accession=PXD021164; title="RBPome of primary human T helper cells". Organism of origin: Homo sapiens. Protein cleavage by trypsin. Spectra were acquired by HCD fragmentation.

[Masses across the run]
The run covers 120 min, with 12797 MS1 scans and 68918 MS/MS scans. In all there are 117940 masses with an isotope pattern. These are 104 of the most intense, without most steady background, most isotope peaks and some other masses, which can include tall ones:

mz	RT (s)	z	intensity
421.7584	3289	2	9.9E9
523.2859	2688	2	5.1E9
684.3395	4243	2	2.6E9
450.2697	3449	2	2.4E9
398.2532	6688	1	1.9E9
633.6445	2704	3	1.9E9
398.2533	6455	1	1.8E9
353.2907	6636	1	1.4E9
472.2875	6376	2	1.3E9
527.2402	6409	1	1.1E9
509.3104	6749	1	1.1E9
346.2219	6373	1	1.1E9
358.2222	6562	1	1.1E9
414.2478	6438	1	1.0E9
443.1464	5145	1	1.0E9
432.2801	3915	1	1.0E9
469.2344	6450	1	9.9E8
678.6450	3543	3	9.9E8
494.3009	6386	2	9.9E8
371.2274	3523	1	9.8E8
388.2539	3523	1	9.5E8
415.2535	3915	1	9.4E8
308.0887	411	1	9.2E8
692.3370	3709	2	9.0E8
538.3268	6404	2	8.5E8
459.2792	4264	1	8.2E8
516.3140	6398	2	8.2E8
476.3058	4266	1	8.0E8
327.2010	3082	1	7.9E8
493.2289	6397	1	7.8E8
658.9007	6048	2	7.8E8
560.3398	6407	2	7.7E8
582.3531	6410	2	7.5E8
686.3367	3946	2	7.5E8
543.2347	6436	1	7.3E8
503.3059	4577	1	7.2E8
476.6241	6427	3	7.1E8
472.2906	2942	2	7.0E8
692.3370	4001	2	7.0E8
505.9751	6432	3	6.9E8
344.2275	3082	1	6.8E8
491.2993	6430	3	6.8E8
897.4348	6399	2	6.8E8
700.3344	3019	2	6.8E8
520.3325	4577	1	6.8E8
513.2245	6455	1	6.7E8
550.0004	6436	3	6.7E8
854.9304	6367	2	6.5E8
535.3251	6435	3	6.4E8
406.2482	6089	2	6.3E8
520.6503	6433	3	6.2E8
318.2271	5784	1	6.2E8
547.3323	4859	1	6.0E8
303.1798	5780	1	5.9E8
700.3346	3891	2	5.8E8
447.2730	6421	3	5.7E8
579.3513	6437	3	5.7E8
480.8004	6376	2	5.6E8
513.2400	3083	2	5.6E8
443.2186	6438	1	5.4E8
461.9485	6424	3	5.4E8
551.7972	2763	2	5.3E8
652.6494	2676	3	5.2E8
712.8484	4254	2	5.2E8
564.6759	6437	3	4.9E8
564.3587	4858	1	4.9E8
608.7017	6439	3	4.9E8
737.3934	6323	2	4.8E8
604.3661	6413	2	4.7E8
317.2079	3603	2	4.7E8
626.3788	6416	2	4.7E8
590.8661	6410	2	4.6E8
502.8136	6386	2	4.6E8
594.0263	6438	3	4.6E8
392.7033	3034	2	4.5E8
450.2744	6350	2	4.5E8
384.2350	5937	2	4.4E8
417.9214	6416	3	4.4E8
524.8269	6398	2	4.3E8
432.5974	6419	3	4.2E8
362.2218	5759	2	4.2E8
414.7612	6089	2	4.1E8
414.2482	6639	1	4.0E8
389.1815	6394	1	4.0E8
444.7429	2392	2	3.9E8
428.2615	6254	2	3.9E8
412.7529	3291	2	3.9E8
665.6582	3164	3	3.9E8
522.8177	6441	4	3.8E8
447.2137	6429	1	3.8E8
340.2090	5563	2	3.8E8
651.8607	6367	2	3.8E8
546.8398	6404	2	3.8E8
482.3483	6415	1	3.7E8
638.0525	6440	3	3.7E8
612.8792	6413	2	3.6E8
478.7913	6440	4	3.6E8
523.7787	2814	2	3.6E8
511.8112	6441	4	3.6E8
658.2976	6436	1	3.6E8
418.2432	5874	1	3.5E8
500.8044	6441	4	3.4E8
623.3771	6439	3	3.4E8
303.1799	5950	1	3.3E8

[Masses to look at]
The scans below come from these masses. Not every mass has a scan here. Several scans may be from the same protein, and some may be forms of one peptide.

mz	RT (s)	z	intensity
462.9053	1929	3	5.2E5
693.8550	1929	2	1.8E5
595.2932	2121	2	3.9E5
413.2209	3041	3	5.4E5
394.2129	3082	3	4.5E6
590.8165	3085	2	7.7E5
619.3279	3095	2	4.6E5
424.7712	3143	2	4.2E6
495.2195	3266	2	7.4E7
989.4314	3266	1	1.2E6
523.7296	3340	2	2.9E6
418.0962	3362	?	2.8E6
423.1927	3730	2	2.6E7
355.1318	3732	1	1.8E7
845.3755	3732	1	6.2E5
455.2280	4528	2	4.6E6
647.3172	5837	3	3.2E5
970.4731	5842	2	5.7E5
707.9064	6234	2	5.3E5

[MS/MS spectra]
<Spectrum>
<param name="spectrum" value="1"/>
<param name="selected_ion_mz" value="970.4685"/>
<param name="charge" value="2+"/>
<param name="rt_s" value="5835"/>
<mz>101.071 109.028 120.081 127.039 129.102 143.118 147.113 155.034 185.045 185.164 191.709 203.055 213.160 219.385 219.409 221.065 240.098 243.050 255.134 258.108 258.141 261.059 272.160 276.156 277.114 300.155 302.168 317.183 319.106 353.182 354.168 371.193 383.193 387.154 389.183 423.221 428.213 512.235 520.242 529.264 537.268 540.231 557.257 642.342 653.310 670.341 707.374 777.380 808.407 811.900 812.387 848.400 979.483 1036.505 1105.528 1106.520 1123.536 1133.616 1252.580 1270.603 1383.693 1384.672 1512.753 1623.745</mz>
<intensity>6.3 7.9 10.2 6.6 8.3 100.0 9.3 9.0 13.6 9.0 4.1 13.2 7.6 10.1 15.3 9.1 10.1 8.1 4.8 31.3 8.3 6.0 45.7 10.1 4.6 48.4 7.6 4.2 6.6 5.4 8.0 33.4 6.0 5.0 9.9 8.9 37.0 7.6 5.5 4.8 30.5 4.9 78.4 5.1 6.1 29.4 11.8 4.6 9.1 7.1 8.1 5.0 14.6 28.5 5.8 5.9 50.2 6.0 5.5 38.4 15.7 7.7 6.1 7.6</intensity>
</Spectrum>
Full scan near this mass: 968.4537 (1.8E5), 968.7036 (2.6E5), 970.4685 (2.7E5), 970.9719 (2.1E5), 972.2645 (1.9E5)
Best hit: (cam)-LEQELFSGGNTGINFEK, 0.40; alternatively LE(cam)QELFSGGNTGINFEK, 0.25
The doubt is over which residue is modified.
Ions assigned under the best match: a1 at 143.12; b4 at 557.26; y11 at 1123.54; b2 at 300.16; a2 at 272.16; y12 at 1270.60; b3 at 428.21; internal QEL at 371.19; internal EQ at 258.11; y4 at 537.27; b5 at 670.34; y10 at 1036.51; y13 at 1383.69; y9 at 979.48; y6 at 707.37; immonium F at 120.08; internal EQ-H2O at 240.10; y2 at 276.16; y1 at 147.11; y3 at 423.22; y2-H2O at 258.14; y1-H2O at 129.10; y15-NH3^2+ at 812.39; y15-NH3 at 1623.75; y15-H2O^2+ at 811.90; immonium Q at 101.07; b5-NH3 at 653.31; y11-NH3 at 1106.52; y11-H2O at 1105.53; y4-NH3 at 520.24; y12-H2O at 1252.58; internal QEL-H2O at 353.18; a5 at 642.34; internal EQE at 387.15; b4-NH3 at 540.23; a4 at 529.26

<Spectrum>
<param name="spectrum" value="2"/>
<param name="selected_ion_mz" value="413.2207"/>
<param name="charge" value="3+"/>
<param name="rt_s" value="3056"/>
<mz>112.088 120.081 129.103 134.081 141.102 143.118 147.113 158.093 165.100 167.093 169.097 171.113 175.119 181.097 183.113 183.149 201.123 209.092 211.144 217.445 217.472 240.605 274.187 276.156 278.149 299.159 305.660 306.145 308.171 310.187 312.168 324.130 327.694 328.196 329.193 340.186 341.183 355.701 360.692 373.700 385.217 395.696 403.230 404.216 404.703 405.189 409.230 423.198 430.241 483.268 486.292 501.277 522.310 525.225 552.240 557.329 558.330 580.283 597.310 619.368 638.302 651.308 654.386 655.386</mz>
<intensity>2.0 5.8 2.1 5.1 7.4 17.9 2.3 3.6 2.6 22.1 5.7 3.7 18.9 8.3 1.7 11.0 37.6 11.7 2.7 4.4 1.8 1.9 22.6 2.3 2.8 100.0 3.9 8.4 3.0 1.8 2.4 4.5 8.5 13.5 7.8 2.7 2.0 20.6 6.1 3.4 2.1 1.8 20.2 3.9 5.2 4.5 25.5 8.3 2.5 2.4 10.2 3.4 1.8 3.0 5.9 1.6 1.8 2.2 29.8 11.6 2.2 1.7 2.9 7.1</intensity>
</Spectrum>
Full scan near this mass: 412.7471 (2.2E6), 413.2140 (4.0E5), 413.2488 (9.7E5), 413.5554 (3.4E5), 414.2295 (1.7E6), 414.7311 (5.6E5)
Best hit: GC(cam)H(cam)LLVATPGR, 0.25; alternatively (cam)-GC(cam)HLLVATPGR, 0.15
The doubt is over which residue is modified.
Ions assigned under the best match: y1 at 175.12; y3 at 329.19; y1-NH3 at 158.09; y5 at 501.28; b4 at 525.23; y3^2+ at 165.10; y4 at 430.24; y3-NH3 at 312.17; y5-H2O at 483.27; b5 at 638.30; immonium R-NH3 at 112.09

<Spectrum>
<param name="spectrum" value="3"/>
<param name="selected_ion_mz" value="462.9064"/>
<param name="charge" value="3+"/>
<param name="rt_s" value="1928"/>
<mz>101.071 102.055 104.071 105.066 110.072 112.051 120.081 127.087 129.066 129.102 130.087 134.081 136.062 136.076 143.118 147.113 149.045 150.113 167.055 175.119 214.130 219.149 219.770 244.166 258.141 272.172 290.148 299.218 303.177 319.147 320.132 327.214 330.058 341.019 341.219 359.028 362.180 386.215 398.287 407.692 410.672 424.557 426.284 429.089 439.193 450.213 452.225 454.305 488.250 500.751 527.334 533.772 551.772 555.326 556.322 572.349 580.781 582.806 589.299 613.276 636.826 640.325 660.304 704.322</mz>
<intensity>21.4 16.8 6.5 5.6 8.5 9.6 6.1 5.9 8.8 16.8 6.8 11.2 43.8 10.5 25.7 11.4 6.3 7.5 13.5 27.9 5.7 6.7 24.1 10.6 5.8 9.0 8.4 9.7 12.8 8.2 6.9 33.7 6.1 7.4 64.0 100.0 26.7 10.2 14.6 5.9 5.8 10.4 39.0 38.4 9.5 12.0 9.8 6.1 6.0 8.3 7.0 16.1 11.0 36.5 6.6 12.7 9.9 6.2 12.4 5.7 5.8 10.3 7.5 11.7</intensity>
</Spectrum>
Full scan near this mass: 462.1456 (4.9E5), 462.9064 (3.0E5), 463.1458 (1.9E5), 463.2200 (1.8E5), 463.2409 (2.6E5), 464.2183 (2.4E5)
Best hit: (cam)-RIVEQDTM(ox)PPK, 0.85
Ions assigned: y3 at 341.22; b3 at 426.28; b4 at 555.33; b2 at 327.21; immonium Q at 101.07; immonium E at 102.06; y1-H2O at 129.10; a3 at 398.29; y5 at 589.30; y6 at 704.32; y1 at 147.11; y2 at 244.17; y6-CH4SO at 640.33; a2 at 299.22; y1-NH3 at 130.09; y4 at 488.25; y7-H2O^2+ at 407.69; b1 at 214.13

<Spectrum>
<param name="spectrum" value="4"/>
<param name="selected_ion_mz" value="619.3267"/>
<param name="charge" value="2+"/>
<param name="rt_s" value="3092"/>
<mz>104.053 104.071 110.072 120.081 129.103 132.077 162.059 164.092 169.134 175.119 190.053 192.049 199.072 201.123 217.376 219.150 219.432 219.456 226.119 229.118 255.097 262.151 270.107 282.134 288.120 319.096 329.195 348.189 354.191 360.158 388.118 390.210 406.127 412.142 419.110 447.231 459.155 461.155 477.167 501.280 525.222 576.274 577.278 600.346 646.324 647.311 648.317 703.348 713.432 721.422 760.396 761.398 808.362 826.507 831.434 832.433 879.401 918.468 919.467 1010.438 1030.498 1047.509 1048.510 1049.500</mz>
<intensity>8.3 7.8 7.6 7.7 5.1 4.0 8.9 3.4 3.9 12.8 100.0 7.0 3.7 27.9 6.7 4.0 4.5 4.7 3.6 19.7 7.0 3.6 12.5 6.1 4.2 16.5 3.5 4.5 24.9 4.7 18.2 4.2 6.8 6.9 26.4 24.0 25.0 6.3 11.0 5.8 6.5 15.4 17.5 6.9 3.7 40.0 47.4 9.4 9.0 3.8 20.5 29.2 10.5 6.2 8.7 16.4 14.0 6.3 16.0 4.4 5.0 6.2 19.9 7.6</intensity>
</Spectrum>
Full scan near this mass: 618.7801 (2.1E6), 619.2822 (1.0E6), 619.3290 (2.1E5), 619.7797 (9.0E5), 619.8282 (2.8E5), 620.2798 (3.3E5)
Best hit: GC(cam)H(cam)LLVATPGR, 0.35; alternatively (cam)-GC(cam)HLLVATPGR, 0.05
The doubt is over which residue is modified.
Ions assigned under the best match: y1 at 175.12; y7 at 713.43; immonium H at 110.07; b3 at 412.14; y6 at 600.35; b4 at 525.22; y8 at 826.51; y5 at 501.28; y3 at 329.20

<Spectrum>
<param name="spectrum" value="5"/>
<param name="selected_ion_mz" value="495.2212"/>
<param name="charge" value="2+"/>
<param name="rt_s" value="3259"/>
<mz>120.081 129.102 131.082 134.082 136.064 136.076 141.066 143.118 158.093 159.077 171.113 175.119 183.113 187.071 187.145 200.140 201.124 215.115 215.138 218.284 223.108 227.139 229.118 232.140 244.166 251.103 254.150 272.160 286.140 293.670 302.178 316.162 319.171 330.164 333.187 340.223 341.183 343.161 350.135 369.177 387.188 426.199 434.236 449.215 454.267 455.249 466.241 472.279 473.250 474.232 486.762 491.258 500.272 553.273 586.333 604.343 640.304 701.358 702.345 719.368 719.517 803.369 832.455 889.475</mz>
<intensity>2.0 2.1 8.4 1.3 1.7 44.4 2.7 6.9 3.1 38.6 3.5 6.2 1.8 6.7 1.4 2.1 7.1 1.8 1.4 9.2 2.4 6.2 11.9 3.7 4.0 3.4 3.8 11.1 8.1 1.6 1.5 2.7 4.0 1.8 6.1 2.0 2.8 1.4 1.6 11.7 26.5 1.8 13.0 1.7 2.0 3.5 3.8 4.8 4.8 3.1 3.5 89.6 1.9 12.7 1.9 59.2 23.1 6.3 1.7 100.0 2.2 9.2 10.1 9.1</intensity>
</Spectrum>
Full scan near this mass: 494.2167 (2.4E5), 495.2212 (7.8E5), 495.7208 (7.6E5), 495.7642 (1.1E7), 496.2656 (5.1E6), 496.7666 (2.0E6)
Best hit: DAYSSFGSR, 0.98
Ions assigned: immonium Y at 136.08; a2 at 159.08; y6 at 640.30; y5 at 553.27; y7 at 803.37; b2 at 187.07; y1 at 175.12; y3 at 319.17; y4 at 466.24; y1-NH3 at 158.09; immonium F at 120.08; y4-NH3 at 449.22; b3 at 350.14
Probable co-eluting peptide: TGIDLGTTGR, 2+, precursor 495.76. Ions: y2 at 232.14; b3 at 272.16; y3 at 333.19; b4 at 387.19; y4 at 434.24; y5 at 491.26; b5 at 500.27; y6 at 604.34; y7 at 719.37; y8 at 832.46; y9 at 889.48

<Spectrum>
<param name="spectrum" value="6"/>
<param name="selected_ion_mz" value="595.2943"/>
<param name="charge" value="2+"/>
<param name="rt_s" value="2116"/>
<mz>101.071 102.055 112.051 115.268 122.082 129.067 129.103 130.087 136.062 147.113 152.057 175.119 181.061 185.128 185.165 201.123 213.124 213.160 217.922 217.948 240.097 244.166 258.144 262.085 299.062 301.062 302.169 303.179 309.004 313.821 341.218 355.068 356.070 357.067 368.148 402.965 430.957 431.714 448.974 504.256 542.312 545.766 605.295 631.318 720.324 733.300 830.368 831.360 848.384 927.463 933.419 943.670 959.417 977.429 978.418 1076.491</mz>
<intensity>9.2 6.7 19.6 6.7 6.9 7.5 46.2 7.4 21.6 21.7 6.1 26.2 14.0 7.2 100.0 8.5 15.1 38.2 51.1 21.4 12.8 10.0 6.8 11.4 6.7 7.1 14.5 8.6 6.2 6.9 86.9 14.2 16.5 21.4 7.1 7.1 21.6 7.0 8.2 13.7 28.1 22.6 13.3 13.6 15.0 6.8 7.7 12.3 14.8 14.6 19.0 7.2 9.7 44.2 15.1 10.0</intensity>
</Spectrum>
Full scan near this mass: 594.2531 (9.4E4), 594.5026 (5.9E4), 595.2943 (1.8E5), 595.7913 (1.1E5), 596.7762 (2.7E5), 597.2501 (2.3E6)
Compared with scan 3, this peptide measures about 197.12 Da lighter. Recurring here: scan 3's y1, y2 and y3.
Best hit: IVEQDTM(diox)PPK, 0.90
Ions assigned: a2 at 185.17; y3 at 341.22; y1-H2O at 129.10; y8 at 977.43; b2 at 213.16; y1 at 147.11; y6 at 720.32; y7 at 848.38; y5 at 605.30; b7-H2O at 831.36; y2 at 244.17; y9 at 1076.49; y8-H2O at 959.42; immonium Q at 101.07; y7-H2O at 830.37; y1-NH3 at 130.09; immonium E at 102.06

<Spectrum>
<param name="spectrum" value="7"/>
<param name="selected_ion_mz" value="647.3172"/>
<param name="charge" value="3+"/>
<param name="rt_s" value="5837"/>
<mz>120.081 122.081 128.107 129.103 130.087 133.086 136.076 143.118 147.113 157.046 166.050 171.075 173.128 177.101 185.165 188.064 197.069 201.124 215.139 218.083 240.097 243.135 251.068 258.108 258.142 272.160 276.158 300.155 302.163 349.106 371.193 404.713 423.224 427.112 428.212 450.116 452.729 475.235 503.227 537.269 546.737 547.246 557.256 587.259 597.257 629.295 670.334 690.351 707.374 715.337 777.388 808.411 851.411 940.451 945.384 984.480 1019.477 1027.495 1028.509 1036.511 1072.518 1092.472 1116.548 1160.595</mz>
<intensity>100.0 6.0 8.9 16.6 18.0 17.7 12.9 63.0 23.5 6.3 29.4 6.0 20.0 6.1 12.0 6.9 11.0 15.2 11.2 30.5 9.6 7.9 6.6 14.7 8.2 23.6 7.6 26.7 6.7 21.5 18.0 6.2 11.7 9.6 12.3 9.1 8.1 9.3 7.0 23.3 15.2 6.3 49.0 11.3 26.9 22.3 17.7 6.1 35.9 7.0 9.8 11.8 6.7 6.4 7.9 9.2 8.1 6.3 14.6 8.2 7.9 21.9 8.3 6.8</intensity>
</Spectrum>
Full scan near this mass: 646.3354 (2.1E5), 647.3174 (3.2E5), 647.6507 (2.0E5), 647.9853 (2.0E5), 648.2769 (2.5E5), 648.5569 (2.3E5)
Best hit: (cam)-LEQELFSGGNTGINFEK, 0.70
Ions assigned: immonium F at 120.08; a1 at 143.12; b4 at 557.26; y6 at 707.37; b2 at 300.16; a2 at 272.16; y1 at 147.11; y4 at 537.27; y1-NH3 at 130.09; internal QEL at 371.19; b5 at 670.33; y1-H2O at 129.10; internal EQ at 258.11; b3 at 428.21; y7 at 808.41; y3 at 423.22; internal EL-CO at 215.14; internal EQ-H2O at 240.10; y2-H2O at 258.14; y10 at 1036.51; y10-NH3 at 1019.48; y8-H2O^2+ at 452.73; internal EL at 243.14; y2 at 276.16; y7^2+ at 404.71; y6-NH3 at 690.35

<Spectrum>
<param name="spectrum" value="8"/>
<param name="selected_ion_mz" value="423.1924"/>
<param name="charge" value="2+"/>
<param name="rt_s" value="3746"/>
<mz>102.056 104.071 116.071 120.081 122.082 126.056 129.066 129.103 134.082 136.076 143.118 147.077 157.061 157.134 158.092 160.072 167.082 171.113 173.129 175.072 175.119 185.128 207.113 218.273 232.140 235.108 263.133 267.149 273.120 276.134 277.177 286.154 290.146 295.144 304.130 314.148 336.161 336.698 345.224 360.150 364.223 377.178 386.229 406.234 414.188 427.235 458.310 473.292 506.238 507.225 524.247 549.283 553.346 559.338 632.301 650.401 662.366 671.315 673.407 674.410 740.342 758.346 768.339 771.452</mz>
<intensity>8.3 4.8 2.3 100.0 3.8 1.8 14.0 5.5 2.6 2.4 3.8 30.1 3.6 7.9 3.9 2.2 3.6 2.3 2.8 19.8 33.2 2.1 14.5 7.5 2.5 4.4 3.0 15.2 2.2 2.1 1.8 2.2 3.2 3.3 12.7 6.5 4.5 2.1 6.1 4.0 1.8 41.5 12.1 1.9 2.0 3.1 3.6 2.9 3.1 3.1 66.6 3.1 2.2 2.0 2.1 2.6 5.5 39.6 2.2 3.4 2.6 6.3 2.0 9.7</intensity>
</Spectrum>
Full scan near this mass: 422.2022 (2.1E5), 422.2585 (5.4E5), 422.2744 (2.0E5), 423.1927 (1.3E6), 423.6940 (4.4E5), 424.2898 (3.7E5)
Best hit: SSFFSDR, 0.99
Ions assigned: immonium F at 120.08; y4 at 524.25; y3 at 377.18; y5 at 671.32; y1 at 175.12; a2 at 147.08; b2 at 175.07; internal FF-CO at 267.15; internal SF-CO at 207.11; b3-H2O at 304.13; y6 at 758.35; y5^2+ at 336.16; internal SF at 235.11; y3-NH3 at 360.15; y1-NH3 at 158.09; b2-H2O at 157.06; internal FF at 295.14; y2 at 290.15; y4-H2O at 506.24; y4-NH3 at 507.23; y6-H2O at 740.34; y2-NH3 at 273.12; prec-H2O^2+ at 414.19

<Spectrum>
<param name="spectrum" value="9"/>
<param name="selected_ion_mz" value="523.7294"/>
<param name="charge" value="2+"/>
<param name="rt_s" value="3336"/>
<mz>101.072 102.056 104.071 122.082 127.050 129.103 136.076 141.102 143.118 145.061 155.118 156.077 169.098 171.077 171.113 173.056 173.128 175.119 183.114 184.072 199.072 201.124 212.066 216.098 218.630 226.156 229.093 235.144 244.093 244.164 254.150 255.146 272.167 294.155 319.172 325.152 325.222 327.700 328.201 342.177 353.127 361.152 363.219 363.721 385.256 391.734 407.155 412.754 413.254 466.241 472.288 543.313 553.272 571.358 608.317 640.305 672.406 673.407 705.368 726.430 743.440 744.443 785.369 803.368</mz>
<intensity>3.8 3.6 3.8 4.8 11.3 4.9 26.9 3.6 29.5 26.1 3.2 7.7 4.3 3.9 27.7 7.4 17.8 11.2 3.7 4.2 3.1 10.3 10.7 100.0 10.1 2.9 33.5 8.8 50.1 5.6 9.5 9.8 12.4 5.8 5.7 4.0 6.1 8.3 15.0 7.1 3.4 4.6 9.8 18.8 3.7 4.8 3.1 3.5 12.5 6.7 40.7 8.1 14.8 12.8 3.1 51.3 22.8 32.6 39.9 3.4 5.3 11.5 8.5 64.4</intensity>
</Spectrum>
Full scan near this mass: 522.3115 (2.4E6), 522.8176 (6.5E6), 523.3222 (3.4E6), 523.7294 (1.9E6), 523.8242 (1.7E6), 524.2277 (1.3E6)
Against scan 5, this peptide measures about 57.02 Da heavier. The peaks in common include scan 5's y1, y3, y4, y5, y6 and y7. Moved by the same mass: that scan's b2 to 244.09, b3 to 407.16.
Best hit: (cam)-DAYSSFGSR, 0.60; alternatively D(cam)AYSSFGSR, 0.25
The doubt is over which residue is modified.
Ions assigned under the best match: a2 at 216.10; y7 at 803.37; y6 at 640.31; b2 at 244.09; immonium Y at 136.08; a1 at 145.06; y5 at 553.27; y1 at 175.12; b1 at 173.06; y4 at 466.24; y3 at 319.17; b3 at 407.16

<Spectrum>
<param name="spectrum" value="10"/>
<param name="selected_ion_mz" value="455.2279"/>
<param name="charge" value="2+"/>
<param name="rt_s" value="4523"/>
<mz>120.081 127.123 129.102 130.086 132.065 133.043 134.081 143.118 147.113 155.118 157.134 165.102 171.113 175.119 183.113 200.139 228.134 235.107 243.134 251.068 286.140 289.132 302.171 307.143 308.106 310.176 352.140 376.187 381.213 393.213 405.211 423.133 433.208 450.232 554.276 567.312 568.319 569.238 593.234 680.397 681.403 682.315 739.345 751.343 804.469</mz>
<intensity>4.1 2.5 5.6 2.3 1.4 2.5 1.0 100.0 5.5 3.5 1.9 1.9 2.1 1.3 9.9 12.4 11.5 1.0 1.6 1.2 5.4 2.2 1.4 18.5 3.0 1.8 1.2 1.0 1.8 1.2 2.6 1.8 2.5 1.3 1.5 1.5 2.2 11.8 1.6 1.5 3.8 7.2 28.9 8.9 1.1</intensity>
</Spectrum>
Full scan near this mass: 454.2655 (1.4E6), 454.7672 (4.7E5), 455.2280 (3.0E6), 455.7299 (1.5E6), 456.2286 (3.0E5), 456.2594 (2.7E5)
Best hit: (cam)-IGLDFC(cam)K, 0.85
Ions assigned: a1 at 143.12; y6 at 739.35; y2 at 307.14; a2 at 200.14; y4 at 569.24; b2 at 228.13; y1-H2O at 129.10; y1 at 147.11; internal GLD at 286.14; immonium F at 120.08; internal FC(cam) at 308.11; internal GLDF at 433.21; immonium C(cam) at 133.04; y1-NH3 at 130.09; y2-H2O at 289.13; b1 at 171.11; internal DFC(cam) at 423.13; internal LDF at 376.19

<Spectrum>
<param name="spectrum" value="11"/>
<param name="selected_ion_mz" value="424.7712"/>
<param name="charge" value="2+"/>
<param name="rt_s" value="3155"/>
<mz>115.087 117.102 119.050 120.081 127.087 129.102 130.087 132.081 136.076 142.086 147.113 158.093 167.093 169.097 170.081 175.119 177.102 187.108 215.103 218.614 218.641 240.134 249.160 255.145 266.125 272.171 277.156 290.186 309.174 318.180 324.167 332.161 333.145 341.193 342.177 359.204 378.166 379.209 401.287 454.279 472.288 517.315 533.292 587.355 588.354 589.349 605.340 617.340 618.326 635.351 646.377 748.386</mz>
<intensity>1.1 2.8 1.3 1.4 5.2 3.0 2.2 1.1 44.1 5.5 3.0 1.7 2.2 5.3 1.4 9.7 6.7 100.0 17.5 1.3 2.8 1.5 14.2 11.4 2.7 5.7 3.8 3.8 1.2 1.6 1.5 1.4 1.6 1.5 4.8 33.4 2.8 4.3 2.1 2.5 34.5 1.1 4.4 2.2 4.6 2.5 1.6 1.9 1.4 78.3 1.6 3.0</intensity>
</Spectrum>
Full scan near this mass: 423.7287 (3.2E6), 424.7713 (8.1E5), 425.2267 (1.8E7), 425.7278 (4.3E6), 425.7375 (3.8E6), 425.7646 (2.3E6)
Best hit: no peptide assigned

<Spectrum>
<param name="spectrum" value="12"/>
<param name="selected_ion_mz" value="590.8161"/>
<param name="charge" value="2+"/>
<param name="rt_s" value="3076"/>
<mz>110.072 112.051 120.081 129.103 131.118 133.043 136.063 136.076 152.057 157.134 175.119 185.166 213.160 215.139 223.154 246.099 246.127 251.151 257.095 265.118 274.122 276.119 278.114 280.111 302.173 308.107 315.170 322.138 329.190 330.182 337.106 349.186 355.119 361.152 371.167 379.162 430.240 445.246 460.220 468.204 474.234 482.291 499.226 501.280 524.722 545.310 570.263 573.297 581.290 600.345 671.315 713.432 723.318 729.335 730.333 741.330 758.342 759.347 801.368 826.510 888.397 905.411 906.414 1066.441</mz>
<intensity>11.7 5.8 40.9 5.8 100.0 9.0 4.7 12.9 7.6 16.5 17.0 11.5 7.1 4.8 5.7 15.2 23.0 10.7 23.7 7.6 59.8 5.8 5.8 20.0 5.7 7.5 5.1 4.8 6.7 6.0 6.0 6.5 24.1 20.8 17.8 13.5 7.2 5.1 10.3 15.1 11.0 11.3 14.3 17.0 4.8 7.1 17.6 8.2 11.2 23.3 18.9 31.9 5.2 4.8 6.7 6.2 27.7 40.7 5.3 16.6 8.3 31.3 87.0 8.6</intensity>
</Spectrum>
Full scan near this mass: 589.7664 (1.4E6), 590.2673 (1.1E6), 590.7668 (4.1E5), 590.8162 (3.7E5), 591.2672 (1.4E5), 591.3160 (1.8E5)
Best hit: GC(cam)HLLVATPGR, 0.99
Ions assigned: y7 at 713.43; b3 at 355.12; y6 at 600.35; y5 at 501.28; y1 at 175.12; y8 at 826.51; b4 at 468.20; immonium H at 110.07; y9^2+ at 482.29; b5 at 581.29; immonium C(cam) at 133.04; y4 at 430.24; y3 at 329.19; b3-H2O at 337.11

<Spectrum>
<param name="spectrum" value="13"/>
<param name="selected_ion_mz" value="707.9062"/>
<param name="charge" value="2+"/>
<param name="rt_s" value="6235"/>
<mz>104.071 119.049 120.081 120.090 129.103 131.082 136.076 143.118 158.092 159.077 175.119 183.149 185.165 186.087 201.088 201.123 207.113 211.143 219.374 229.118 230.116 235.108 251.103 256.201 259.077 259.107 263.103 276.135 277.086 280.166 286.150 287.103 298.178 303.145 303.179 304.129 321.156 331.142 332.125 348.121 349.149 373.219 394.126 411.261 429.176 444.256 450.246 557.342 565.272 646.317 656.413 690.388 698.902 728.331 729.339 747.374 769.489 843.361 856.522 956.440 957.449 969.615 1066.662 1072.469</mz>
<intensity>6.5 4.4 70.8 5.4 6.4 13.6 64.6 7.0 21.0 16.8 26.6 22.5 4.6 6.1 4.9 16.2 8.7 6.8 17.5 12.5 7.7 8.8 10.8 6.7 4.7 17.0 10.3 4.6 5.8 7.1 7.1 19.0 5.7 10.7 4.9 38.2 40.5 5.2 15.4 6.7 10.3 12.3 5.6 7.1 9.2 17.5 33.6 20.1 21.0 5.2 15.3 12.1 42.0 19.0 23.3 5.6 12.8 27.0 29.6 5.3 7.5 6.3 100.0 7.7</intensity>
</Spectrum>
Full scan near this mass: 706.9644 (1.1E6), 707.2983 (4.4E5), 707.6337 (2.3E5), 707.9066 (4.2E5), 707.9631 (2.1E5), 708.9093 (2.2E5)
Best hit: (cam)-QYPISLVLAPTR, 0.65
Ions assigned: y10 at 1066.66; immonium Y at 136.08; prec-H2O^2+ at 698.90; a2 at 321.16; y8 at 856.52; y1 at 175.12; internal PI-CO at 183.15; a1 at 158.09; y5 at 557.34; y4 at 444.26; internal IS at 201.12; b2-NH3 at 332.13; y6 at 656.41; y7 at 769.49; y3 at 373.22; b2 at 349.15; b3-NH3 at 429.18; internal PIS-H2O at 280.17; internal PISL at 411.26; internal PI at 211.14; y9 at 969.62; b1 at 186.09; internal PIS at 298.18; b2-H2O at 331.14; b5 at 646.32

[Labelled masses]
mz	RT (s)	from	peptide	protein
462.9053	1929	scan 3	(cam)-RIVEQDTM(ox)PPK	DDX3X (or a close relative)
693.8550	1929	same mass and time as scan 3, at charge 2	(cam)-RIVEQDTM(ox)PPK	DDX3X (or a close relative)
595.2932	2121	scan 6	IVEQDTM(diox)PPK	DDX3X (or a close relative)
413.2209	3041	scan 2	GC(cam)H(cam)LLVATPGR (only a guess)	DDX3X (or a close relative), if the peptide is right
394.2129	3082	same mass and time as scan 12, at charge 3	GC(cam)HLLVATPGR	DDX3X (or a close relative)
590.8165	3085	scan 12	GC(cam)HLLVATPGR	DDX3X (or a close relative)
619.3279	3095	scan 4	GC(cam)H(cam)LLVATPGR (only a guess)	DDX3X (or a close relative), if the peptide is right
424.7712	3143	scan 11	unknown	-
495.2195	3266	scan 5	DAYSSFGSR	DDX3X (or a close relative)
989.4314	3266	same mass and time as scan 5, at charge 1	DAYSSFGSR	DDX3X (or a close relative)
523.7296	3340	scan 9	(cam)-DAYSSFGSR (site uncertain)	DDX3X (or a close relative)
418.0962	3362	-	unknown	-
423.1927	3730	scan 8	SSFFSDR	DDX3X
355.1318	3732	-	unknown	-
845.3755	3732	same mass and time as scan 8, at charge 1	SSFFSDR	DDX3X
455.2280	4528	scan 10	(cam)-IGLDFC(cam)K	DDX3X (or a close relative)
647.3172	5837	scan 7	(cam)-LEQELFSGGNTGINFEK (uncertain)	DDX3X (or a close relative), if the peptide is right
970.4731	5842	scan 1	(cam)-LEQELFSGGNTGINFEK (only a guess)	DDX3X (or a close relative), if the peptide is right
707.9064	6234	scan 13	(cam)-QYPISLVLAPTR (uncertain)	DDX3X (or a close relative), if the peptide is right

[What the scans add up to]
- Scans 3, 5, 6, 8, 9, 10 and 12: 6 peptides of ATP-dependent RNA helicase DDX3X (DDX3X, O00571). These scans cover residues 67-75, 82-88, 316-326, 336-342 and 363-373 of its 662 residues. 5 of the peptides could also come from a close relative. Scans 1, 2, 4, 7 and 13 may belong here too.